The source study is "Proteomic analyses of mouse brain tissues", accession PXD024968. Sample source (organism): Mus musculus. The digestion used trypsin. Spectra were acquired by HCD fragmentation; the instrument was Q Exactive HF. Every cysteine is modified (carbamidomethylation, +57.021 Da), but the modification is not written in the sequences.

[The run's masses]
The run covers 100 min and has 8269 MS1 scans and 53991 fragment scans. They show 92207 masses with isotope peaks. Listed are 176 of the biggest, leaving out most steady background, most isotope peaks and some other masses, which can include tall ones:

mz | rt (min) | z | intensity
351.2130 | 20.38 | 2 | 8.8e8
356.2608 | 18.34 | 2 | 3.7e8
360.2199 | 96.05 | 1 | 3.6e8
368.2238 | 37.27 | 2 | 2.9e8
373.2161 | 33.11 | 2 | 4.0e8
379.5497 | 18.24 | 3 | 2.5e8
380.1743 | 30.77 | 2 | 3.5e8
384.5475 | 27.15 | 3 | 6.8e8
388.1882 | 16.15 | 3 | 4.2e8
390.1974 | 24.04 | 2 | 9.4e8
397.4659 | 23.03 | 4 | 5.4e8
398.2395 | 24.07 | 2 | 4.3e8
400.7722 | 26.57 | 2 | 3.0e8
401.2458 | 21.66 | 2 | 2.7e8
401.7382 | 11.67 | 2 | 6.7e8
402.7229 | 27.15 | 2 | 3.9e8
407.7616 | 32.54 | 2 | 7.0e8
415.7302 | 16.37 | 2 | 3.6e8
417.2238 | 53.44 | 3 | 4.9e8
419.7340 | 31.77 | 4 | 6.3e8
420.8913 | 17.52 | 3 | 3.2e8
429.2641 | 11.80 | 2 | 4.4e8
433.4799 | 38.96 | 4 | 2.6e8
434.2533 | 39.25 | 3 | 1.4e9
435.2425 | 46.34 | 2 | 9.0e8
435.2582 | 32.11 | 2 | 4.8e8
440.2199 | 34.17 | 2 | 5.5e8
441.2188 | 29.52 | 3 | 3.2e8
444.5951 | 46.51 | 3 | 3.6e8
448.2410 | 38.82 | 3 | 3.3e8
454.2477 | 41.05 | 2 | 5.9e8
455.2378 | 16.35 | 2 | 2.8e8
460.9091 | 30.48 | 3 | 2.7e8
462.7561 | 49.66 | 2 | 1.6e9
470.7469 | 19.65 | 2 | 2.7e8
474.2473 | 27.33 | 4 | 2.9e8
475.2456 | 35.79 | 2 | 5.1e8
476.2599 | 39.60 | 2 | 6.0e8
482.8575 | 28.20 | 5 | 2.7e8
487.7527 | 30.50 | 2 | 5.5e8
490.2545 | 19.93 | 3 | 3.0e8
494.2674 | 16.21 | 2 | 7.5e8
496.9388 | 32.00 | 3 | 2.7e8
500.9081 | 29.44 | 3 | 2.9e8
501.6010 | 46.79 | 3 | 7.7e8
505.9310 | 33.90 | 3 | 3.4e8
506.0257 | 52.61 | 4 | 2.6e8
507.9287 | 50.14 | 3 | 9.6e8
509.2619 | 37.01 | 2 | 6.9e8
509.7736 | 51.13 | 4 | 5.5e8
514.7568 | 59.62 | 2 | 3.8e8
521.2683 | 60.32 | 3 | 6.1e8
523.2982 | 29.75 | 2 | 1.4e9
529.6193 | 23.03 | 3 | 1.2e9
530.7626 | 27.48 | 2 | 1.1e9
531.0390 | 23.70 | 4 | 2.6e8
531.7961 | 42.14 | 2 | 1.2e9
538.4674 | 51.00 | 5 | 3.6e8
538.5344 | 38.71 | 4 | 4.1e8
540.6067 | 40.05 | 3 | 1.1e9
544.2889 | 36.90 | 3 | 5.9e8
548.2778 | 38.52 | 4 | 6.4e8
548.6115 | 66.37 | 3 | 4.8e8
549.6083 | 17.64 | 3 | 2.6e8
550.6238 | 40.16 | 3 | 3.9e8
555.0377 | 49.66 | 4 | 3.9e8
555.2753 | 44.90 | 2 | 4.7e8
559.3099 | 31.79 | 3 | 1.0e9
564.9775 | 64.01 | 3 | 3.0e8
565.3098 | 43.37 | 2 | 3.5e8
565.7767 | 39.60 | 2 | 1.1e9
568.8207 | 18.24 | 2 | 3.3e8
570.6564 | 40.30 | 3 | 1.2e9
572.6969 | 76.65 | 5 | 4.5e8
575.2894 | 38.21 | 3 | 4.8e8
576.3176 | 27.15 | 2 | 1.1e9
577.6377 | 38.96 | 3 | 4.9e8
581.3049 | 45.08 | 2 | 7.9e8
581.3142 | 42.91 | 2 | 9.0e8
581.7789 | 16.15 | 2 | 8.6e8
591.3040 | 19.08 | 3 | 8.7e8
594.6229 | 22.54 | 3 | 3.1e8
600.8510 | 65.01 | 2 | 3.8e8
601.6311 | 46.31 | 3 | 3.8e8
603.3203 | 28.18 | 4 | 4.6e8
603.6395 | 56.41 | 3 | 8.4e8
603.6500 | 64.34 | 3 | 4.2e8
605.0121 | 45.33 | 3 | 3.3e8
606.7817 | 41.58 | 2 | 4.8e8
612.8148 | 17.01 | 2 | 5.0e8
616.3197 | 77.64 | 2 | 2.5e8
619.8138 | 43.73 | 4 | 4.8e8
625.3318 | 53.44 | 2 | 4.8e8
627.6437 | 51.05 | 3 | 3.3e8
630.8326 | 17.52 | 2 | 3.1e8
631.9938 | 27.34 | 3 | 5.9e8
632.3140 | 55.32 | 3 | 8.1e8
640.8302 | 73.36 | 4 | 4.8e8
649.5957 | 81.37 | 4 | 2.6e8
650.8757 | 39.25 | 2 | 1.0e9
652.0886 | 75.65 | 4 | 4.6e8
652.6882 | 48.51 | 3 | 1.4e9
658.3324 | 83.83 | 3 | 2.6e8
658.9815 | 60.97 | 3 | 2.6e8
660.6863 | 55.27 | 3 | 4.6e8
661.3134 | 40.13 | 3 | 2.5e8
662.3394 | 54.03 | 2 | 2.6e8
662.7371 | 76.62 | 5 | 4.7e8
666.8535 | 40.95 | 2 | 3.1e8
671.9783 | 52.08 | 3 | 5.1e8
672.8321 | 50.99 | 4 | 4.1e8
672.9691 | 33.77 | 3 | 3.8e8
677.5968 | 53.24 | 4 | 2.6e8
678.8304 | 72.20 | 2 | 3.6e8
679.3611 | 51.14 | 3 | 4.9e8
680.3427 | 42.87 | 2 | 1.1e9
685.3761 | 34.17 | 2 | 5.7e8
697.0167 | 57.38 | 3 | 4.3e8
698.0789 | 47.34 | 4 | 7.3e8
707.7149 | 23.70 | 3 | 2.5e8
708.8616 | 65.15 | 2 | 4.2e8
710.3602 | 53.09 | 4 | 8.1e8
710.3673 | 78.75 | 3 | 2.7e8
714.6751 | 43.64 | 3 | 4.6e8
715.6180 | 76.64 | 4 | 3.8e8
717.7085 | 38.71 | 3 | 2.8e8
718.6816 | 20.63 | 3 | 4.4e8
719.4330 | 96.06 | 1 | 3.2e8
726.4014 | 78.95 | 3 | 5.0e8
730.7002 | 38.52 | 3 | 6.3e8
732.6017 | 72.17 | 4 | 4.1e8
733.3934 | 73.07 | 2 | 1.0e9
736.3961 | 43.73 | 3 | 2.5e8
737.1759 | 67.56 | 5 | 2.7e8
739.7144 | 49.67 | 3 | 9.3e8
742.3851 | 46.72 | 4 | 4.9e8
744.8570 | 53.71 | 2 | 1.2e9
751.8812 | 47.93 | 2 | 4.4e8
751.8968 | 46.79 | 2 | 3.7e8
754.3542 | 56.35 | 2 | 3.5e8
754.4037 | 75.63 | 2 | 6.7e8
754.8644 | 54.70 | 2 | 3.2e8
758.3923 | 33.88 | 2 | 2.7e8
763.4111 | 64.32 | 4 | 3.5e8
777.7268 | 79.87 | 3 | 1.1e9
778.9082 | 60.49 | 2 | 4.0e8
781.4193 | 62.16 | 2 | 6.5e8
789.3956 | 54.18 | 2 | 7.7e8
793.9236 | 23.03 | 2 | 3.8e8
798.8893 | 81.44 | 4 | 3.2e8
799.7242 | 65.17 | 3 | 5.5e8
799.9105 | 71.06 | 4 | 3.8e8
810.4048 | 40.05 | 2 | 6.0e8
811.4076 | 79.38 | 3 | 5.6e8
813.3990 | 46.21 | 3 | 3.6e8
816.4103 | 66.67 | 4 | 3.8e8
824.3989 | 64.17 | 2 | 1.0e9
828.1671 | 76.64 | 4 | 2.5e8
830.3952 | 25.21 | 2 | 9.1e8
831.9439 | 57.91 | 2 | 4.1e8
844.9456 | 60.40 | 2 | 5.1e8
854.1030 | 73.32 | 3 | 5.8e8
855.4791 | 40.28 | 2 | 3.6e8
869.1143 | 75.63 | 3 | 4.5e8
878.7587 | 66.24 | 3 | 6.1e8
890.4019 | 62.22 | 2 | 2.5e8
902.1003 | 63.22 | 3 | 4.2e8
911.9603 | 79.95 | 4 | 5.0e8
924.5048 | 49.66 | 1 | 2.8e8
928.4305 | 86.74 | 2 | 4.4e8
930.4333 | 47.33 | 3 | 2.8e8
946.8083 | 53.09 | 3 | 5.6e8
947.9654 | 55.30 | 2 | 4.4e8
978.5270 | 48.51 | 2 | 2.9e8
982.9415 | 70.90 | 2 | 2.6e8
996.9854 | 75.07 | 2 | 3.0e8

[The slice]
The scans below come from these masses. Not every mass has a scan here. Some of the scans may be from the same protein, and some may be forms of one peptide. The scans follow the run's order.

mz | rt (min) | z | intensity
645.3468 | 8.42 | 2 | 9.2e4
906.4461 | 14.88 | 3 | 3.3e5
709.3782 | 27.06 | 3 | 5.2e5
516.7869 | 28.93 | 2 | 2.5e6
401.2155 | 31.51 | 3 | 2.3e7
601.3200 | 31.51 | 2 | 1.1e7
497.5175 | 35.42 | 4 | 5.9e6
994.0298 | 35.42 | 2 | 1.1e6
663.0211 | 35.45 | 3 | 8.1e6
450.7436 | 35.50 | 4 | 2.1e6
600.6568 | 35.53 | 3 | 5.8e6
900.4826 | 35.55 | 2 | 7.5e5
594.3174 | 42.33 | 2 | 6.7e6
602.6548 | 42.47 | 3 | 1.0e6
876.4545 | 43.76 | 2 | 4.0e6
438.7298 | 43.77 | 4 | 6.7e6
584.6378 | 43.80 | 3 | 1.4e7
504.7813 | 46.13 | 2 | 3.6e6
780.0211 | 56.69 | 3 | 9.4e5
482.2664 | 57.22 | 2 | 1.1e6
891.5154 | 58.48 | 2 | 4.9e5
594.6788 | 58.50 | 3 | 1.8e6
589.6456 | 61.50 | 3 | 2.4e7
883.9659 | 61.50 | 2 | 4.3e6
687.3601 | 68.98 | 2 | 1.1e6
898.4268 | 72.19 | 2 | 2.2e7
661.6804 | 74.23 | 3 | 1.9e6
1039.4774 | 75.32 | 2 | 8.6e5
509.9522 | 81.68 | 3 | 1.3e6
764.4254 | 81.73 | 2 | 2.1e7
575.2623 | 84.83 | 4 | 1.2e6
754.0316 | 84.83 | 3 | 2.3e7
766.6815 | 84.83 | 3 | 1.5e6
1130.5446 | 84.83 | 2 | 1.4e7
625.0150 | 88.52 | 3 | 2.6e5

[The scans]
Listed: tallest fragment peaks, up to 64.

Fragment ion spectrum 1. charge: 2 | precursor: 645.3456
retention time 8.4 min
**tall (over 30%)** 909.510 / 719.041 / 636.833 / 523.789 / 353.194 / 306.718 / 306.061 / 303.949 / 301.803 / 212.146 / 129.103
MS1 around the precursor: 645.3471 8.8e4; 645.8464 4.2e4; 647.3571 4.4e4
Fragment assignments:
* 909.510 = y8
* 523.789 = y9^2+
* 129.103 = y1-18
* 353.194 = a3
* 636.833 = precursor-17^2+
Candidate peptides:
#1 KDHGEYKATLK: 60%

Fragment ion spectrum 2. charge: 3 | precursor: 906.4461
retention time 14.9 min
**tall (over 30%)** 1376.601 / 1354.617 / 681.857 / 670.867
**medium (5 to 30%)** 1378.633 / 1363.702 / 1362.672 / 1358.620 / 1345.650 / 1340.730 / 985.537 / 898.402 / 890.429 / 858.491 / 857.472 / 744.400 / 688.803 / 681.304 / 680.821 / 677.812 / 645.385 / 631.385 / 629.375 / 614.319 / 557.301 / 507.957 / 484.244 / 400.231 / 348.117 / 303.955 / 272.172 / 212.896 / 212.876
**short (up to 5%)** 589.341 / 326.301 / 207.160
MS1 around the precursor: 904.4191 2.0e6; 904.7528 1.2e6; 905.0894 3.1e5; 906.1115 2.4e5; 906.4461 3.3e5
Fragment assignments: -
Candidate peptides: unidentified

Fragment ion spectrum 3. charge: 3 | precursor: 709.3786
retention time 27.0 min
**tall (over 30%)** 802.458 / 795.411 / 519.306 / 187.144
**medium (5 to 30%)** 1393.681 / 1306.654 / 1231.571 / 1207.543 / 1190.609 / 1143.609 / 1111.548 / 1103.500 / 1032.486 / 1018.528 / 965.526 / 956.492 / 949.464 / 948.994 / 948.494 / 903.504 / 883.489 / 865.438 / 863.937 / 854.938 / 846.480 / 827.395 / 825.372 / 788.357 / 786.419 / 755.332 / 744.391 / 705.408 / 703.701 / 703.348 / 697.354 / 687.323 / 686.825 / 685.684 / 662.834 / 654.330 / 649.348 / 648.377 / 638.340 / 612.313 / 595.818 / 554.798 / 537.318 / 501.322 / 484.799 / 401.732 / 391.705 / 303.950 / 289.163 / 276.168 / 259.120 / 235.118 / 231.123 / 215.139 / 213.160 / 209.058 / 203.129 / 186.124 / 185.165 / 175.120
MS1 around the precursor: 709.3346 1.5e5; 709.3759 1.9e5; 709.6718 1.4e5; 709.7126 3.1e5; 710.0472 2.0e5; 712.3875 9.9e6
Fragment assignments:
* 175.120 = y1
* 289.163 = y2
* 501.322 = y4
* 648.377 = y5
* 705.408 = y6
* 802.458 = y7
* 401.732 = y7^2+
* 903.504 = y8
* 1018.528 = y9
* 1306.654 = y11
* 1393.681 = y12
* 697.354 = y12^2+
* 795.411 = y14^2+
* 863.937 = y15^2+
* 956.492 = y17^2+
* 215.139 = b2
* 537.318 = b5
* 554.798 = b10^2+
* 612.313 = b11^2+
* 662.834 = b12^2+
* 786.419 = y14-18^2+
* 854.938 = y15-18^2+
* 519.306 = b5-18
* 654.330 = b12-17^2+
* 187.144 = a2
* 703.701 = precursor-17^3+
* 185.165 = int. IV-28
* 186.124 = int. GK
* 213.160 = int. IV
* 235.118 = int. HP
Candidate peptides:
#1 TLGKHPVSCKDTPGFIVNR: 99%

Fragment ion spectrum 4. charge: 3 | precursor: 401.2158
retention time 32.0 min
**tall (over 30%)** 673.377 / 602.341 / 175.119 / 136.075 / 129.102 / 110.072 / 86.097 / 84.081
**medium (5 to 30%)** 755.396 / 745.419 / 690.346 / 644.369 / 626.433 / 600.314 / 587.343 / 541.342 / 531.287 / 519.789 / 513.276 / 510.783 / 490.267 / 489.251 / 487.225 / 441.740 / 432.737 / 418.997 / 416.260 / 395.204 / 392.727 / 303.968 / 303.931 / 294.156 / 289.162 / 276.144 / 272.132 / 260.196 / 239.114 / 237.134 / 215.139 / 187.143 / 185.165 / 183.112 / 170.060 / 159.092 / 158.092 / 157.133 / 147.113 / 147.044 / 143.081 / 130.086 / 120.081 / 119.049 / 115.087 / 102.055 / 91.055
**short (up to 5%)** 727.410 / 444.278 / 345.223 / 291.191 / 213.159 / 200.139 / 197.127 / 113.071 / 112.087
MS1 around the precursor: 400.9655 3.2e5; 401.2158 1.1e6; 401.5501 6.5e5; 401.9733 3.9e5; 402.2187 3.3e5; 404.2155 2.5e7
Fragment assignments:
* 175.119 = y1
* 289.162 = y2
* 531.287 = y4
* 644.369 = y5
* 745.419 = y6
* 441.740 = y7^2+
* 519.789 = y9^2+
* 158.092 = y1-17
* 272.132 = y2-17
* 513.276 = y4-18
* 727.410 = y6-18
* 432.737 = y7-18^2+
* 510.783 = y9-18^2+
* 187.143 = int. TL-28
* 197.127 = int. TL-18
* 215.139 = int. TL
* 237.134 = int. VH
* 239.114 = int. HT
* 294.156 = int. GVH
* 395.204 = int. GVHT
* 86.097 = immonium L/I
* 102.055 = immonium E
* 110.072 = immonium H
* 112.087 = immonium R-17
* 136.075 = immonium Y
Candidate peptides:
#1 YGVHTLEINR: 99%

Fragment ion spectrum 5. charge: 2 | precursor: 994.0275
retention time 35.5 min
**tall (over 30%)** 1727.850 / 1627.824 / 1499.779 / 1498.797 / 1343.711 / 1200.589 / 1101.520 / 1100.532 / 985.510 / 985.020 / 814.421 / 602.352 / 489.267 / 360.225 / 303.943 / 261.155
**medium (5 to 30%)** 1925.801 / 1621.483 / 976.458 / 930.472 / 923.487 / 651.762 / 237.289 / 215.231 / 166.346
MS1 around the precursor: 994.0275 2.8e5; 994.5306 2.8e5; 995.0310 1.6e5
Fragment assignments:
* 261.155 = y3
* 360.225 = y4
* 489.267 = y5
* 602.352 = y6
* 1343.711 = y13
* 985.510 = b9
* 1100.532 = b10
* 1498.797 = b14
* 1627.824 = b15
* 814.421 = b15^2+
* 985.020 = precursor-18^2+
Candidate peptides:
#1 ATLKDDRGQDVSVLEVGGK: 90%

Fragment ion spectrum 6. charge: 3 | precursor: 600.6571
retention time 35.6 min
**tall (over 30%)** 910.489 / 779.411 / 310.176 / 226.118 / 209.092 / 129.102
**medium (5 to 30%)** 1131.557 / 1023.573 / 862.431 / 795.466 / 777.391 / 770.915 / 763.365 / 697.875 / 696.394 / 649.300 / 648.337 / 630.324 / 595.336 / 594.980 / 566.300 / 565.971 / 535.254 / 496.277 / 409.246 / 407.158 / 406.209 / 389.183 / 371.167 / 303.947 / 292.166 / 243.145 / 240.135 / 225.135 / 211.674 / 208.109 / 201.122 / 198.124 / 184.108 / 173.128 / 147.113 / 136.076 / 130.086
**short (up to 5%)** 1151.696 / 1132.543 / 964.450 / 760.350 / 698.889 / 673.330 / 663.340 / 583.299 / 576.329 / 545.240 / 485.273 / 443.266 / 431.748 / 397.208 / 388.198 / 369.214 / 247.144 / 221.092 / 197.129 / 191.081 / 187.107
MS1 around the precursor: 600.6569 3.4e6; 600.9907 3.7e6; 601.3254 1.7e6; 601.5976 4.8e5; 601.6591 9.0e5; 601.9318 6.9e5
Fragment assignments:
* 147.113 = y1
* 310.176 = y2
* 409.246 = y3
* 496.277 = y4
* 696.394 = y6
* 795.466 = y7
* 910.489 = y8
* 1023.573 = y9
* 697.875 = y13^2+
* 779.411 = y14^2+
* 243.145 = b2
* 406.209 = b3
* 649.300 = b6
* 777.391 = b7
* 129.102 = y1-18
* 130.086 = y1-17
* 292.166 = y2-18
* 225.135 = b2-18
* 226.118 = b2-17
* 388.198 = b3-18
* 389.183 = b3-17
* 594.980 = precursor-17^3+
* 173.128 = int. VT-28
* 187.107 = int. VS
* 201.122 = int. VT
* 221.092 = int. YG
* 407.158 = int. YGGE
* 136.076 = immonium Y
Candidate peptides:
#1 NKYGGEKIDVTVSVYK: 99%

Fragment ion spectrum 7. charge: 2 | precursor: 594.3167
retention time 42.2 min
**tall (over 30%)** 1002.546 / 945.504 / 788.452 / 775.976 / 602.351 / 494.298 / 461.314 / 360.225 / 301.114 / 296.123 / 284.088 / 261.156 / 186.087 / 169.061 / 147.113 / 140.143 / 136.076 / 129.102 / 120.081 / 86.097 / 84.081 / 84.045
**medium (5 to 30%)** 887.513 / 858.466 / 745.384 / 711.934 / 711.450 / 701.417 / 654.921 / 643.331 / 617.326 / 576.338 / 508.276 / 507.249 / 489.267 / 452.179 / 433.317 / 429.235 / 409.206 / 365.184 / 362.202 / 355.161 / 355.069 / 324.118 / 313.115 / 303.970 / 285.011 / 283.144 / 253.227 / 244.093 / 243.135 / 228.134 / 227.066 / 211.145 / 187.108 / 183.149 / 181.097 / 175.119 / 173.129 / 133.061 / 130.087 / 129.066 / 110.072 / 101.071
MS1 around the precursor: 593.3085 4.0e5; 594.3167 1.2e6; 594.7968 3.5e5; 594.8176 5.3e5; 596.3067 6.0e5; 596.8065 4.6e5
Relative to scan 5, the neutral mass is about 799.42 Da lighter. Recurring here: scan 5's y3, y4, y5 and y6. Moved by the same mass: that scan's b9 to 186.087 (b2 here), b10 to 301.114 (b3 here).
Fragment assignments:
* 147.113 = y1
* 261.156 = y3
* 360.225 = y4
* 489.267 = y5
* 602.351 = y6
* 701.417 = y7
* 788.452 = y8
* 887.513 = y9
* 1002.546 = y10
* 186.087 = b2
* 301.114 = b3
* 129.102 = y1-18
* 130.087 = y1-17
* 187.108 = y2-17
* 169.061 = b2-17
* 284.088 = b3-17
* 429.235 = int. SVLE
* 84.045 = immonium E-18
* 84.081 = immonium K-17
* 86.097 = immonium L/I
* 101.071 = immonium Q
Candidate peptides:
#1 GQDVSVLEVGGK: 99%

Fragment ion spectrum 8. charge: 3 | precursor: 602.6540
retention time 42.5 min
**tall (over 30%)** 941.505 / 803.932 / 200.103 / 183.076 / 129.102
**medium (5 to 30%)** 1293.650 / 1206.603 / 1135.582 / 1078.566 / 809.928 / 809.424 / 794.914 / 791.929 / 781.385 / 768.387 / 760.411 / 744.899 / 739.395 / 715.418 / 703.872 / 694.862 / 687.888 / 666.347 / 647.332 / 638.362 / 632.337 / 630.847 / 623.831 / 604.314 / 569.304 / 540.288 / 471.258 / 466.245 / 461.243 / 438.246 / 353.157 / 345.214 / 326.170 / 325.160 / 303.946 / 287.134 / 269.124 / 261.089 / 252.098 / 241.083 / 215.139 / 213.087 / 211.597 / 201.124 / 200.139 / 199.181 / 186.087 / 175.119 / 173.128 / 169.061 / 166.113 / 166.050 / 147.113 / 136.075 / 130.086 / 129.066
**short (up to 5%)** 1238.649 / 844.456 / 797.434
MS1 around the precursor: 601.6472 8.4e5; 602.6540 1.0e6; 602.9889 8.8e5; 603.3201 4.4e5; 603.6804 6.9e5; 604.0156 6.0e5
Fragment assignments:
* 175.119 = y1
* 715.418 = y6
* 844.456 = y7
* 941.505 = y8
* 471.258 = y8^2+
* 1078.566 = y9
* 1135.582 = y10
* 1293.650 = y12
* 647.332 = y12^2+
* 703.872 = y13^2+
* 760.411 = y14^2+
* 803.932 = y15^2+
* 200.103 = b2
* 287.134 = b3
* 694.862 = y13-18^2+
* 183.076 = b2-17
* 269.124 = b3-18
* 129.066 = int. AG
* 173.128 = int. SL-28
* 201.124 = int. SL
* 353.157 = int. SAGH
Candidate peptides:
#1 AQSLLSAGHPEGEQIIR: 99%

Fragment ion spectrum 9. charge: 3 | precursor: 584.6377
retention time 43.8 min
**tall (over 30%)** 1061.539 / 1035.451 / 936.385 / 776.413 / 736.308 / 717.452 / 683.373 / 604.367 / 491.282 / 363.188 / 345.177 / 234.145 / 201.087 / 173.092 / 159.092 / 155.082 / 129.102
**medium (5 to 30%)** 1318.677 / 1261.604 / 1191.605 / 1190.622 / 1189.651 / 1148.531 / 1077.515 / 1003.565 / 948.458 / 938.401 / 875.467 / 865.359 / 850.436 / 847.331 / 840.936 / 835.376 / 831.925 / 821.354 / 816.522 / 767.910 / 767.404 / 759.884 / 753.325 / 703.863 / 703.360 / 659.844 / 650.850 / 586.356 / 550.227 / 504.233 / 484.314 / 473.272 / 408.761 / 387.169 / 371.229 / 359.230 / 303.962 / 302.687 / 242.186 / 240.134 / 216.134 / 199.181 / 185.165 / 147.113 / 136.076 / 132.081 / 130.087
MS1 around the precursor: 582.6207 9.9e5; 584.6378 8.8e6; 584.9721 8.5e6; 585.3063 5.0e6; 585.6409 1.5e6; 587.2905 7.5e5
Fragment assignments:
* 147.113 = y1
* 234.145 = y2
* 363.188 = y3
* 491.282 = y4
* 604.367 = y5
* 302.687 = y5^2+
* 717.452 = y6
* 359.230 = y6^2+
* 816.522 = y7
* 408.761 = y7^2+
* 683.373 = y11^2+
* 776.413 = y12^2+
* 840.936 = y13^2+
* 201.087 = b2
* 387.169 = b3
* 550.227 = b4
* 821.354 = b6
* 936.385 = b7
* 1035.451 = b8
* 1148.531 = b9
* 759.884 = b12^2+
* 129.102 = y1-18
* 130.087 = y1-17
* 216.134 = y2-18
* 345.177 = y3-18
* 473.272 = y4-18
* 586.356 = y5-18
* 767.404 = y12-18^2+
* 831.925 = y13-18^2+
* 173.092 = a2
* 242.186 = int. LK
* 371.229 = int. LKE
* 484.314 = int. LLKE
* 136.076 = immonium Y
* 159.092 = immonium W
* 767.910 = y12-18^2+ iso1
Candidate peptides:
#1 AEWYRDDVLLKESK: 99%

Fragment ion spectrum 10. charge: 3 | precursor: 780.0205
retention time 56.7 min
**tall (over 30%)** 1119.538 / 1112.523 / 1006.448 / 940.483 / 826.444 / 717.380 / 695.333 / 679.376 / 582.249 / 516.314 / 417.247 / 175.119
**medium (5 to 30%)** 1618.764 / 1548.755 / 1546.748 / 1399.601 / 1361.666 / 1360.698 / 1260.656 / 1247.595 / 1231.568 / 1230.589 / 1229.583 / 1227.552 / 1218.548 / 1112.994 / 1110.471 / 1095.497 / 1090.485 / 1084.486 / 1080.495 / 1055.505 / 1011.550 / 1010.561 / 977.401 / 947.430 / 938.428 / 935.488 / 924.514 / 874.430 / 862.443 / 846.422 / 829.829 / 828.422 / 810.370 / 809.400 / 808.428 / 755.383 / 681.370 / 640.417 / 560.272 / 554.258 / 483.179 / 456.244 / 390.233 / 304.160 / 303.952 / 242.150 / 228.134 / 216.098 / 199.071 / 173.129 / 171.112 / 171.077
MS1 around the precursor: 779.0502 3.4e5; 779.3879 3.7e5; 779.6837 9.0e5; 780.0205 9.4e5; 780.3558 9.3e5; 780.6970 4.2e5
Fragment assignments:
* 390.233 = y3
* 717.380 = y6
* 846.422 = y7
* 1006.448 = y8
* 1119.538 = y9
* 560.272 = y9^2+
* 1247.595 = y10
* 1360.698 = y11
* 1546.748 = y12
* 809.400 = y13^2+
* 947.430 = y15^2+
* 171.112 = b2
* 228.134 = b3
* 977.401 = b9
* 1090.485 = b10
* 1218.548 = b11
* 828.422 = y7-18
* 1229.583 = y10-18
* 938.428 = y15-18^2+
* 456.244 = int. PTEK
* 1230.589 = y10-18 iso1
Candidate peptides:
#1 IGGSEEM[+15.9949]AWLQICEPTEKDK as its M+1 isotope: 85%
Looks chimeric with: TDEHVIDQGDDGDNFYVIER, 3+, precursor 779.68. Ions: y1 175.119, y2 304.160, y3 417.247, y4 516.314, b5 582.249, y5 679.376, b6 695.333, y6 826.444, y7 940.483, b10 1110.471

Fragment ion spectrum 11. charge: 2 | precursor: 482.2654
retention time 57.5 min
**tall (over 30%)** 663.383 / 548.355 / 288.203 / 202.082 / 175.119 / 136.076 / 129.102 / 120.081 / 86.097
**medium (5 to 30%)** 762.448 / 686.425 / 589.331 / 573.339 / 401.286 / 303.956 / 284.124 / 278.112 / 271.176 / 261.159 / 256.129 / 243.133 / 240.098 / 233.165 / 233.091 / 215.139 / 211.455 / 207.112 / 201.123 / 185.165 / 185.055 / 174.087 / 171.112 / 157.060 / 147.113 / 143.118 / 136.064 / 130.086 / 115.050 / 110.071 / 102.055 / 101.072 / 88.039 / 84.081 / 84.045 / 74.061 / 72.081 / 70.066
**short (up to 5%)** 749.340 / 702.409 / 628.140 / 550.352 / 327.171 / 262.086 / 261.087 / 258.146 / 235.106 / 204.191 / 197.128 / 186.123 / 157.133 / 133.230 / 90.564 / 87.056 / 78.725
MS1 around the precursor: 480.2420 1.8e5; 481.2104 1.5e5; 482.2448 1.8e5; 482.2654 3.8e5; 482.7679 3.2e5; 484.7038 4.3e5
Fragment assignments:
* 175.119 = y1
* 288.203 = y2
* 401.286 = y3
* 548.355 = y4
* 663.383 = y5
* 762.448 = y6
* 202.082 = b2
* 271.176 = y2-17
* 185.055 = b2-17
* 284.124 = b3-17
* 174.087 = a2
* 233.165 = int. FL-28
* 261.159 = int. FL
* 72.081 = immonium V
* 86.097 = immonium L/I
* 87.056 = immonium N
* 88.039 = immonium D
* 120.081 = immonium F
Candidate peptides:
#1 SNVDFLLR: 99%

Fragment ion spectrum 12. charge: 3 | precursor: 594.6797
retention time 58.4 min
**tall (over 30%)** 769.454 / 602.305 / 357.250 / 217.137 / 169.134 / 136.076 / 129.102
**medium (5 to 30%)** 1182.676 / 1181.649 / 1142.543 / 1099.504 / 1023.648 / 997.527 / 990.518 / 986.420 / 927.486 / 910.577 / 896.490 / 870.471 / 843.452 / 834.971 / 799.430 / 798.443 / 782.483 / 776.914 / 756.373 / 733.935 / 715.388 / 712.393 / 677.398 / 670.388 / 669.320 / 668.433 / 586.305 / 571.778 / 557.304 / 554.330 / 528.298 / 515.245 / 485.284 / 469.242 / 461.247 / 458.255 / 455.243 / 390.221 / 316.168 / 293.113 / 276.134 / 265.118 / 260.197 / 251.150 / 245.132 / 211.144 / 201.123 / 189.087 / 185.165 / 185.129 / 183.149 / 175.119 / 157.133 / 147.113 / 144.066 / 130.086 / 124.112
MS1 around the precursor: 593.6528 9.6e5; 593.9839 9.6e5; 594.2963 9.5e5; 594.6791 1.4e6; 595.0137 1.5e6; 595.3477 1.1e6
Fragment assignments:
* 147.113 = y1
* 260.197 = y2
* 357.250 = y3
* 668.433 = y6
* 782.483 = y7
* 910.577 = y8
* 1023.648 = y9
* 677.398 = y12^2+
* 733.935 = y13^2+
* 769.454 = y14^2+
* 834.971 = y15^2+
* 245.132 = b2
* 316.168 = b3
* 129.102 = y1-18
* 130.086 = y1-17
* 217.137 = a2
Candidate peptides:
#1 LMALSNEIKNPTIPLK: 99%

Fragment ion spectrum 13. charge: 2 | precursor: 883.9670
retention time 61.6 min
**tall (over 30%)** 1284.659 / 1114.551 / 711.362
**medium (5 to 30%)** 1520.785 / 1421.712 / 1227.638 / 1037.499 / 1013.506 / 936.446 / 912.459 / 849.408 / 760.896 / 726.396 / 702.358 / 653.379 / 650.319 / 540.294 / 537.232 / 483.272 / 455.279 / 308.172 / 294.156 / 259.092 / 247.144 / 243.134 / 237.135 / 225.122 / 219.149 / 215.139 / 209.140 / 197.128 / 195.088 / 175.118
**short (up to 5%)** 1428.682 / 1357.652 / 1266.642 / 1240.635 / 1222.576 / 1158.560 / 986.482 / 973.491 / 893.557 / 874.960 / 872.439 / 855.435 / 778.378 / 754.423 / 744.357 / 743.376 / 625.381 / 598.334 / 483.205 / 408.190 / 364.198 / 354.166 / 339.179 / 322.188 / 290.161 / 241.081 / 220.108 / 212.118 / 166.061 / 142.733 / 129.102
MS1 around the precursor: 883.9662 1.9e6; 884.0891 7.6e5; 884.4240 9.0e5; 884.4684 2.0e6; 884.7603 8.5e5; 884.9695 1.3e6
Fragment assignments:
* 175.118 = y1
* 322.188 = y2
* 598.334 = y4
* 726.396 = y5
* 855.435 = y6
* 912.459 = y7
* 1013.506 = y8
* 1114.551 = y9
* 1227.638 = y10
* 1284.659 = y11
* 1421.712 = y12
* 711.362 = y12^2+
* 1520.785 = y13
* 760.896 = y13^2+
* 247.144 = b2
* 483.272 = b4
* 540.294 = b5
* 653.379 = b6
* 754.423 = b7
* 1266.642 = y11-18
* 702.358 = y12-18^2+
* 219.149 = a2
* 455.279 = a4
* 625.381 = a6
* 874.960 = precursor-18^2+
* 195.088 = int. HG
* 197.128 = int. LT-18
* 209.140 = int. VH-28
* 215.139 = int. LT
* 237.135 = int. VH
* 294.156 = int. VHG
* 308.172 = int. HGL
Candidate peptides:
#1 FVVHGLTTGEQYIFR: 99%
Looks chimeric with: ELEEISERLEEAGGATSAQIEM[+15.9949]NK, 3+, precursor 884.09. Ions: b2 243.134, y3 408.190, y4 537.232, y5 650.319, y6 778.378, y7 849.408, y8 936.446, b8 986.482, y9 1037.499, y12 1222.576, b11 1357.652, b12 1428.682

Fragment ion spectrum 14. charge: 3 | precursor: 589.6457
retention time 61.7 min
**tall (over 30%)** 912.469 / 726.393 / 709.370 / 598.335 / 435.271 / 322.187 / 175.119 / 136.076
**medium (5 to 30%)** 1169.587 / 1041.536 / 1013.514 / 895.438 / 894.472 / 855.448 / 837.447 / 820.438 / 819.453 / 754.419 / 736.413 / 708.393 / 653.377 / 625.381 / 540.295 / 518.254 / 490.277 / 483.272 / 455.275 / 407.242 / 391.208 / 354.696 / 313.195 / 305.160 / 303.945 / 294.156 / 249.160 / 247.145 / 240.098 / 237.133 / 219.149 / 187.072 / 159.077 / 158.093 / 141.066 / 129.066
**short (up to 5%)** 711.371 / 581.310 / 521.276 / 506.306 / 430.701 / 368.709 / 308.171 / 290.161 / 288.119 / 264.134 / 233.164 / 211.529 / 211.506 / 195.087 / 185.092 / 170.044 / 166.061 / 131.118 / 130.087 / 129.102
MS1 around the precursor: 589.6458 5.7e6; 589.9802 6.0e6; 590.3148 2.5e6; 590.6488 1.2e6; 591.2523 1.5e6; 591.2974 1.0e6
Same neutral mass as scan 13, at another charge and at about the same time. Recurring here: scan 13's y1, y2, y4, y5, y6, y7, y8 and y12^2+.
Fragment assignments:
* 175.119 = y1
* 322.187 = y2
* 435.271 = y3
* 598.335 = y4
* 726.393 = y5
* 855.448 = y6
* 912.469 = y7
* 1013.514 = y8
* 711.371 = y12^2+
* 247.145 = b2
* 483.272 = b4
* 540.295 = b5
* 653.377 = b6
* 754.419 = b7
* 1041.536 = b10
* 521.276 = b10^2+
* 1169.587 = b11
* 158.093 = y1-17
* 305.160 = y2-17
* 581.310 = y4-17
* 709.370 = y5-17
* 895.438 = y7-17
* 736.413 = b7-18
* 368.709 = b7-18^2+
* 894.472 = b9-18
* 219.149 = a2
* 455.275 = a4
* 625.381 = a6
* 141.066 = int. TG-18
* 159.077 = int. TG
* 187.072 = int. GE
* 195.087 = int. HG
* 237.133 = int. VH
* 288.119 = int. TGE
* 294.156 = int. VHG
* 308.171 = int. HGL
* 407.242 = int. VHGL
* 136.076 = immonium Y
Candidate peptides:
#1 FVVHGLTTGEQYIFR: 99%

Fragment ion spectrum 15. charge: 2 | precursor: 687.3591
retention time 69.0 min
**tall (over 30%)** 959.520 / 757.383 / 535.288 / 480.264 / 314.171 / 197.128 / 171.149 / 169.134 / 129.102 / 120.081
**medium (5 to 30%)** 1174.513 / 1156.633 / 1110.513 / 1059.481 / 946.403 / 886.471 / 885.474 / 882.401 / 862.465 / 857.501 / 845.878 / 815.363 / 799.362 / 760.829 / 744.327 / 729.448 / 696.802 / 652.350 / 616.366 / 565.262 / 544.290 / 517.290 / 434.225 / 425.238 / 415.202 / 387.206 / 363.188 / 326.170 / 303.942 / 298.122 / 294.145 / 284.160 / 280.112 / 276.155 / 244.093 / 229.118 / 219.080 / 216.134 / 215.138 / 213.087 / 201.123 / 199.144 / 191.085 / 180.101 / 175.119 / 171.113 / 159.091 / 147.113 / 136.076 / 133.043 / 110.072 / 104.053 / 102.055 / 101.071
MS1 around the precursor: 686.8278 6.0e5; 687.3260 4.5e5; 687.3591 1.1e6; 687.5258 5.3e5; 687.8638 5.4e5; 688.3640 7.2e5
Fragment assignments:
* 147.113 = y1
* 535.288 = y5
* 862.465 = y8
* 959.520 = y9
* 480.264 = y9^2+
* 219.080 = b2
* 415.202 = b4
* 129.102 = y1-18
* 298.122 = b3-18
* 191.085 = a2
* 387.206 = a4
* 284.160 = int. SPV
* 326.170 = int. PDL
* 425.238 = int. VPDL
* 104.053 = immonium M
* 120.081 = immonium F
Candidate peptides:
#1 MSPVPDLVPGSFK: 90%
Looks chimeric with: VVDLM[+15.9949]AYMASKE, 2+, precursor 686.83. Ions: b2 199.144, y2 276.155, b3 314.171, y3 363.188, y4 434.225, y5 565.262, y7 799.362, y8 946.403, y9 1059.481, y10 1174.513

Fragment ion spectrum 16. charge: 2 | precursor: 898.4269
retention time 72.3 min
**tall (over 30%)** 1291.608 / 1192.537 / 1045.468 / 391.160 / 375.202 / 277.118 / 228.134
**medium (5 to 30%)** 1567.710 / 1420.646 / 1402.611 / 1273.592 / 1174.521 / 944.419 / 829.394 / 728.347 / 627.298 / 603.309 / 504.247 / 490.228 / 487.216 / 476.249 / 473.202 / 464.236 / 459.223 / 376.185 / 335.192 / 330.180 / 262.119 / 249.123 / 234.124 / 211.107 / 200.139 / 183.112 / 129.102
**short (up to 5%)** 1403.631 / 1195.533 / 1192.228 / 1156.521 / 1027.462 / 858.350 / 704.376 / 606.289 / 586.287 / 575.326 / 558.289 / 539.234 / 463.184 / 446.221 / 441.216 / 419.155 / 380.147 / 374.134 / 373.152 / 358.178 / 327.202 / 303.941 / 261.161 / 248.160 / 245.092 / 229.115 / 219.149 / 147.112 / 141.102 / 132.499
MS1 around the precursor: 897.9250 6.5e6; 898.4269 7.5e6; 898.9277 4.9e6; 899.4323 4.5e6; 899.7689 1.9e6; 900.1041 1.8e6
Fragment assignments:
* 147.112 = y1
* 248.160 = y2
* 335.192 = y3
* 464.236 = y4
* 627.298 = y5
* 728.347 = y6
* 829.394 = y7
* 944.419 = y8
* 1045.468 = y9
* 1192.537 = y10
* 1291.608 = y11
* 1420.646 = y12
* 1567.710 = y13
* 228.134 = b2
* 375.202 = b3
* 504.247 = b4
* 603.309 = b5
* 129.102 = y1-18
* 446.221 = y4-18
* 1027.462 = y9-18
* 1174.521 = y10-18
* 1273.592 = y11-18
* 1403.631 = y12-17
* 211.107 = b2-17
* 358.178 = b3-17
* 487.216 = b4-17
* 586.287 = b5-17
* 200.139 = a2
* 476.249 = a4
* 234.124 = int. NF-28
* 249.123 = int. FT
* 262.119 = int. NF
* 277.118 = int. FE
* 373.152 = int. NFE-18
* 376.185 = int. FEV
* 380.147 = int. YES
* 391.160 = int. NFE
* 490.228 = int. NFEV
Candidate peptides:
#1 INFEVFTDTTYESTK as its M+1 isotope: 90%

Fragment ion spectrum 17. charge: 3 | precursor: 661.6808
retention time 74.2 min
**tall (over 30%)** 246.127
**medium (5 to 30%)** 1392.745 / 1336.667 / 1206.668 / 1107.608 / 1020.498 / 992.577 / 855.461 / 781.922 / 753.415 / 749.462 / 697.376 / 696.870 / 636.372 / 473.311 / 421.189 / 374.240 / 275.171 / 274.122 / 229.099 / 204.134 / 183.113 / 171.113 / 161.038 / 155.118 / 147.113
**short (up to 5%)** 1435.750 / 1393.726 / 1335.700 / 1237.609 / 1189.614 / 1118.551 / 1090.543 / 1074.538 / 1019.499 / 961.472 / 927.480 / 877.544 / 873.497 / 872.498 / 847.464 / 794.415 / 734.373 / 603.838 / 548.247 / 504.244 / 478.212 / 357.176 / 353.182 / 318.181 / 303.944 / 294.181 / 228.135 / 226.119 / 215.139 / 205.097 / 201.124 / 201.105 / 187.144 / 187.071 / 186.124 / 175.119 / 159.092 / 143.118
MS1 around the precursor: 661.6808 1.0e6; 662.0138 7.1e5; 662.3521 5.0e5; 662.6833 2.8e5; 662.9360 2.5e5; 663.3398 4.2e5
Fragment assignments:
* 147.113 = y1
* 204.134 = y2
* 275.171 = y3
* 374.240 = y4
* 473.311 = y5
* 636.372 = y6
* 749.462 = y7
* 877.544 = y8
* 992.577 = y9
* 1107.608 = y10
* 1206.668 = y11
* 603.838 = y11^2+
* 1335.700 = y12
* 1392.745 = y13
* 696.870 = y13^2+
* 753.415 = y14^2+
* 781.922 = y15^2+
* 855.461 = y16^2+
* 274.122 = b2
* 421.189 = b3
* 478.212 = b4
* 186.124 = y2-18
* 246.127 = a2
* 143.118 = int. GL-28
* 171.113 = int. GL
* 187.071 = int. GE
* 205.097 = int. FG
* 228.135 = int. GLG
* 318.181 = int. LFG
* 357.176 = int. GLGE
* 697.376 = y13^2+ iso1
Candidate peptides:
#1 CLFGLGEVDDKIYVVAGK: 99%

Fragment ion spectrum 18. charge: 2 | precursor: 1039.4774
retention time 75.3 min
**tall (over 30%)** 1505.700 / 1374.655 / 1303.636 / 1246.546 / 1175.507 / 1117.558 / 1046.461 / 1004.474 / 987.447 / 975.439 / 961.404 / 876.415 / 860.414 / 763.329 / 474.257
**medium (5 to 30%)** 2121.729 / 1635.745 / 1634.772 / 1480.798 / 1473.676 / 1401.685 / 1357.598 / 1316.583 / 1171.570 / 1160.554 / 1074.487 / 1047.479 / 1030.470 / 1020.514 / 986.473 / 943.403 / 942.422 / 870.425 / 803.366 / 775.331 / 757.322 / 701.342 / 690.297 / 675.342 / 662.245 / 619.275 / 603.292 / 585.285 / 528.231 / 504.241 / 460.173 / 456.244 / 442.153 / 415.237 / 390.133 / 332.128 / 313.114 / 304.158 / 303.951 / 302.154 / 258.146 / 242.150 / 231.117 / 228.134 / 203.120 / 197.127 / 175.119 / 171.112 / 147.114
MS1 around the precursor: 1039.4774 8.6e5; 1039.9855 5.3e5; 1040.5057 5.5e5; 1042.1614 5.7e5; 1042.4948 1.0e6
Fragment assignments:
* 147.114 = y1
* 474.257 = y4
* 603.292 = y5
* 763.329 = y6
* 876.415 = y7
* 1004.474 = y8
* 1117.558 = y9
* 1303.636 = y10
* 1374.655 = y11
* 1505.700 = y12
* 1634.772 = y13
* 171.112 = b2
* 228.134 = b3
* 775.331 = b8
* 961.404 = b9
* 1074.487 = b10
* 258.146 = y2-18
* 456.244 = y4-18
* 585.285 = y5-18
* 986.473 = y8-18
* 987.447 = y8-17
* 757.322 = b8-18
* 943.403 = b9-18
* 1030.470 = precursor-18^2+
* 242.150 = int. LQ
* 332.128 = int. EMA
* 390.133 = int. EEM
Candidate peptides:
#1 IGGSEEMAWLQICEPTEK: 99%
Looks chimeric with: MVALMQEKNDLQLQVQAEADGLADAEER, 3+, precursor 1039.17. Ions: y1 175.119, b2 231.117, b3 302.154, b4 415.237, y4 504.241, y8 860.414, y9 975.439, b12 1401.685, y14 1473.676

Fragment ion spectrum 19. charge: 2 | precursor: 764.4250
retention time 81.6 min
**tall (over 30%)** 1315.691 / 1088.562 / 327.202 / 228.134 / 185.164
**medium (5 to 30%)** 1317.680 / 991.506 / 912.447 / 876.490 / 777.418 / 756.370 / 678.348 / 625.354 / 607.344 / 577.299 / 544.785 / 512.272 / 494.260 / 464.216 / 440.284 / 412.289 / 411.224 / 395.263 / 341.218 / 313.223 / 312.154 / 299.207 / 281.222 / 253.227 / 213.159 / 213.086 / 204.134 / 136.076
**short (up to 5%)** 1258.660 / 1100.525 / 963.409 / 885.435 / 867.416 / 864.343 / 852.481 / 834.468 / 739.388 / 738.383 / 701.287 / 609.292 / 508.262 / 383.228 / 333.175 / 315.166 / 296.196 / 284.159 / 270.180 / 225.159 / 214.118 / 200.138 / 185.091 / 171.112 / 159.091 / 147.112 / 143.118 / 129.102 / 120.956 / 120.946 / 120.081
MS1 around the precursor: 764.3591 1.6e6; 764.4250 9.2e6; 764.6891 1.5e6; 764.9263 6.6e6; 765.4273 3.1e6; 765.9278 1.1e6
Fragment assignments:
* 147.112 = y1
* 204.134 = y2
* 333.175 = y3
* 464.216 = y4
* 577.299 = y5
* 678.348 = y6
* 777.418 = y7
* 876.490 = y8
* 991.506 = y9
* 1088.562 = y10
* 544.785 = y10^2+
* 1258.660 = y12
* 1315.691 = y13
* 213.159 = b2
* 270.180 = b3
* 327.202 = b4
* 440.284 = b5
* 129.102 = y1-18
* 315.166 = y3-18
* 185.164 = a2
* 299.207 = a4
* 412.289 = a5
* 143.118 = int. IG-28
* 171.112 = int. IG
* 185.091 = int. PD-28
* 213.086 = int. PD
* 228.134 = int. IGG
* 312.154 = int. PDV
* 341.218 = int. IGGL
* 411.224 = int. PDVV
* 512.272 = int. PDVVT
* 625.354 = int. PDVVTI
Candidate peptides:
#1 VIGGLPDVVTIMEGK: 99%
Looks chimeric with: WGEAGAEYVVESTGVFTTMEK, 3+, precursor 764.36. Ions: y5 609.292, b7 701.287, y8 912.447, y10 1100.525

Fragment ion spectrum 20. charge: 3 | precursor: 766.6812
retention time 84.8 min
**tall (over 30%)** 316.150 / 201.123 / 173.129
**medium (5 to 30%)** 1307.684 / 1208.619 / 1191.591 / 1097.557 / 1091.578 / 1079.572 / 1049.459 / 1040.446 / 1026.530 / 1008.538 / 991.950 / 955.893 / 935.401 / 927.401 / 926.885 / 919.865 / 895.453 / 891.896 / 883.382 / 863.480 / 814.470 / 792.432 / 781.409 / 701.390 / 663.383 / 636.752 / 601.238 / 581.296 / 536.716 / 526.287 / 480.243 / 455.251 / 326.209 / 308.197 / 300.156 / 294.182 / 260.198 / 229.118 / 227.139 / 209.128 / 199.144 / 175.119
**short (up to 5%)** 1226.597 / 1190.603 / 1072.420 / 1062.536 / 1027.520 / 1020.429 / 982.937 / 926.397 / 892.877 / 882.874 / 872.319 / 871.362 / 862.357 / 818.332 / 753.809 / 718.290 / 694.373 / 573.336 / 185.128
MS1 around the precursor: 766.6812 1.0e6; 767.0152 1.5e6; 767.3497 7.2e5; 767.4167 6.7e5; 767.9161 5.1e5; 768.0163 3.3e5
Fragment assignments:
* 260.198 = y2
* 663.383 = y5
* 792.432 = y6
* 1026.530 = y8
* 1097.557 = y9
* 1226.597 = y10
* 891.896 = y15^2+
* 935.401 = y16^2+
* 991.950 = y17^2+
* 1049.459 = y18^2+
* 201.123 = b2
* 316.150 = b3
* 1072.420 = b10
* 1079.572 = y9-18
* 882.874 = y15-18^2+
* 883.382 = y15-17^2+
* 926.397 = y16-18^2+
* 926.885 = y16-17^2+
* 982.937 = y17-18^2+
* 1040.446 = y18-18^2+
* 173.129 = a2
* 229.118 = int. LD
Candidate peptides:
#1 SLDLSGQAFDEAYAEFQQLK plus a calcium ion in place of two protons (+37.947 Da), site not determined: 90%

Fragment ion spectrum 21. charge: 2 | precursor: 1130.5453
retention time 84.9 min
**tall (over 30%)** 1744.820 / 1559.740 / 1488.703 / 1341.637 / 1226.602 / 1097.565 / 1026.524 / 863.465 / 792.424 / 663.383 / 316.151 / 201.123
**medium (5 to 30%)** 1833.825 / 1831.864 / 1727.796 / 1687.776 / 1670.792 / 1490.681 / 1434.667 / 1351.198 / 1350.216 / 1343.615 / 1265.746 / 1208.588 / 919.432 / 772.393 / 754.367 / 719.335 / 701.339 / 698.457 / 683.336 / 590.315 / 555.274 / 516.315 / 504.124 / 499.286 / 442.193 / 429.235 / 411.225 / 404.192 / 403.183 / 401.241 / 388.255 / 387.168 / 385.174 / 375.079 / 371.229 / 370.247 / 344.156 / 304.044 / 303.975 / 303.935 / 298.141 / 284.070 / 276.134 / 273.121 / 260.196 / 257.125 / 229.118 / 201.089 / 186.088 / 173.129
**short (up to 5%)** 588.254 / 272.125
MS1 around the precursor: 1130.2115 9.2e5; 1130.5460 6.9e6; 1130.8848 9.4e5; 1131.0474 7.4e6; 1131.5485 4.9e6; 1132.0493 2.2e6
Relative to scan 20, the neutral mass is about 37.95 Da lighter. The peaks in common include scan 20's b2, b3, y2, y5, y6, y8, y9 and y10.
Fragment assignments:
* 260.196 = y2
* 388.255 = y3
* 516.315 = y4
* 663.383 = y5
* 792.424 = y6
* 863.465 = y7
* 1026.524 = y8
* 1097.565 = y9
* 1226.602 = y10
* 1341.637 = y11
* 1488.703 = y12
* 1559.740 = y13
* 1687.776 = y14
* 1744.820 = y15
* 1831.864 = y16
* 201.123 = b2
* 316.151 = b3
* 429.235 = b4
* 701.339 = b7
* 772.393 = b8
* 370.247 = y3-18
* 371.229 = y3-17
* 499.286 = y4-17
* 1208.588 = y10-18
* 1670.792 = y14-17
* 1727.796 = y15-17
* 298.141 = b3-18
* 411.225 = b4-18
* 555.274 = b6-18
* 683.336 = b7-18
* 754.367 = b8-18
* 173.129 = a2
* 401.241 = a4
* 186.088 = int. GQ
* 201.089 = int. EA
* 229.118 = int. LD
* 257.125 = int. QQ
* 273.121 = int. SGQ
* 276.134 = int. FQ
* 344.156 = int. SGQA
* 404.192 = int. FQQ
Candidate peptides:
#1 SLDLSGQAFDEAYAEFQQLK: 99%

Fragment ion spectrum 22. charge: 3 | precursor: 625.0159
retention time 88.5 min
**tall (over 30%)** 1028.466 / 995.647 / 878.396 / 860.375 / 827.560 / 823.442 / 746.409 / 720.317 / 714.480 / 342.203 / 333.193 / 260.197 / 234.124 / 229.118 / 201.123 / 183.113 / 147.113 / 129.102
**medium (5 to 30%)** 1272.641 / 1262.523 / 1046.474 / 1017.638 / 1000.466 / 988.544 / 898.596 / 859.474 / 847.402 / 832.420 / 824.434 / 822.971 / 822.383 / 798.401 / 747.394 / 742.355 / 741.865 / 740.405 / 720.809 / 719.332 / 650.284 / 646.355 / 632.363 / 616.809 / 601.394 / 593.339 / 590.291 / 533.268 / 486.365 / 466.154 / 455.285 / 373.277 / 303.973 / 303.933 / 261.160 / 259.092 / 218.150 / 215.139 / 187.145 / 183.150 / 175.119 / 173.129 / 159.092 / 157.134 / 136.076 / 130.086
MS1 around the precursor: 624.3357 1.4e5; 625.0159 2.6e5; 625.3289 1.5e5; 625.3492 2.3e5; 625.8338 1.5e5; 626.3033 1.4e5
Fragment assignments:
* 147.113 = y1
* 260.197 = y2
* 373.277 = y3
* 187.145 = y3^2+
* 486.365 = y4
* 601.394 = y5
* 714.480 = y6
* 827.560 = y7
* 898.596 = y8
* 995.647 = y9
* 822.971 = y15^2+
* 229.118 = b2
* 878.396 = b8
* 1046.474 = b10
* 1272.641 = b12
* 129.102 = y1-18
* 130.086 = y1-17
* 860.375 = b8-18
* 1028.466 = b10-18
* 201.123 = a2
* 342.203 = int. ILD
* 455.285 = int. ILDL
* 466.154 = int. D[+21.9819]NVD
Candidate peptides:
#1 EVALDNVDPAILDLIIK with a sodium ion in place of a proton (+21.982 Da) (unlocalised): 90%

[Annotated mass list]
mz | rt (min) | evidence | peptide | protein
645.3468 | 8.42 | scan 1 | KDHGEYKATLK (uncertain) | Myom2, if the peptide is right
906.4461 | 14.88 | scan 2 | unknown | -
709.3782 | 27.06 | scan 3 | TLGKHPVSCKDTPGFIVNR | Hadh
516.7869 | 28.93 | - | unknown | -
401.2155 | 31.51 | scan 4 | YGVHTLEINR | Myom2
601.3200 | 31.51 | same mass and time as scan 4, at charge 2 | YGVHTLEINR | Myom2
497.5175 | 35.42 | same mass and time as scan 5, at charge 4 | ATLKDDRGQDVSVLEVGGK | Myom2
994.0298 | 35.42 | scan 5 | ATLKDDRGQDVSVLEVGGK | Myom2
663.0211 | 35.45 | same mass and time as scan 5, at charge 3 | ATLKDDRGQDVSVLEVGGK | Myom2
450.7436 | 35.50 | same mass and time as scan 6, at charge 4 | NKYGGEKIDVTVSVYK | Myom2
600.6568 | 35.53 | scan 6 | NKYGGEKIDVTVSVYK | Myom2
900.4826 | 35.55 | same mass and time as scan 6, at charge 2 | NKYGGEKIDVTVSVYK | Myom2
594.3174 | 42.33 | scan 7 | GQDVSVLEVGGK | Myom2
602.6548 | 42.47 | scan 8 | AQSLLSAGHPEGEQIIR | Sptb
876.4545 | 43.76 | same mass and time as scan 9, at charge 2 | AEWYRDDVLLKESK | Myom2
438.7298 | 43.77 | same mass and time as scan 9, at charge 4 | AEWYRDDVLLKESK | Myom2
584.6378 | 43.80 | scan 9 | AEWYRDDVLLKESK | Myom2
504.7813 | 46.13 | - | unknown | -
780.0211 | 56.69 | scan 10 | IGGSEEM[+15.9949]AWLQICEPTEKDK as its M+1 isotope | Myom2
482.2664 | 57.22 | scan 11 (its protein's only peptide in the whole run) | SNVDFLLR | Mccc1 (rests on one peptide)
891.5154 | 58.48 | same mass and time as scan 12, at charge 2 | LMALSNEIKNPTIPLK | Myom2
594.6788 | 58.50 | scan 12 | LMALSNEIKNPTIPLK | Myom2
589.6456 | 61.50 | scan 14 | FVVHGLTTGEQYIFR | Myom2
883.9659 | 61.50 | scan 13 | FVVHGLTTGEQYIFR | Myom2
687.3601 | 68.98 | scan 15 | MSPVPDLVPGSFK | Fga
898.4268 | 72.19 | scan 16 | INFEVFTDTTYESTK as its M+1 isotope | Mybpc2
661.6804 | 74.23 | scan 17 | CLFGLGEVDDKIYVVAGK | Klhl41
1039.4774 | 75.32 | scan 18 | IGGSEEMAWLQICEPTEK | Myom2
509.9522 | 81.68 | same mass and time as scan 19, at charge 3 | VIGGLPDVVTIMEGK | Myom2
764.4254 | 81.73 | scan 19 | VIGGLPDVVTIMEGK | Myom2
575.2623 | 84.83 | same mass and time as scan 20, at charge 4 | SLDLSGQAFDEAYAEFQQLK and a calcium ion in place of two protons (+37.947 Da), position not fixed by the fragments | Myom2
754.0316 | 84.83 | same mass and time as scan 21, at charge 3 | SLDLSGQAFDEAYAEFQQLK | Myom2
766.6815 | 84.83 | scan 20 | SLDLSGQAFDEAYAEFQQLK with a calcium ion in place of two protons (+37.947 Da) (unlocalised) | Myom2
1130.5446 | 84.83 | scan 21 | SLDLSGQAFDEAYAEFQQLK | Myom2
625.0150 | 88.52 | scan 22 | EVALDNVDPAILDLIIK + a sodium ion in place of a proton (+21.982 Da) (site open) | Klhl41

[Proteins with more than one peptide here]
- Scans 4, 5, 6, 7, 9, 10, 12, 13, 14, 18, 19, 20 and 21: 11 peptides of Myomesin 2 (Myom2, Q14BI5). These scans cover residues 209-218, 314-327, 669-683, 1004-1019, 1200-1218, 1279-1298, 1315-1334, 1346-1360 and 1422-1437 of its 1463 residues. Scan 1 may belong here too.
- Scans 17 and 22: 2 peptides of Kelch-like protein 41 (Klhl41, A2AUC9). These scans cover residues 73-89 and 389-406 of its 606 residues.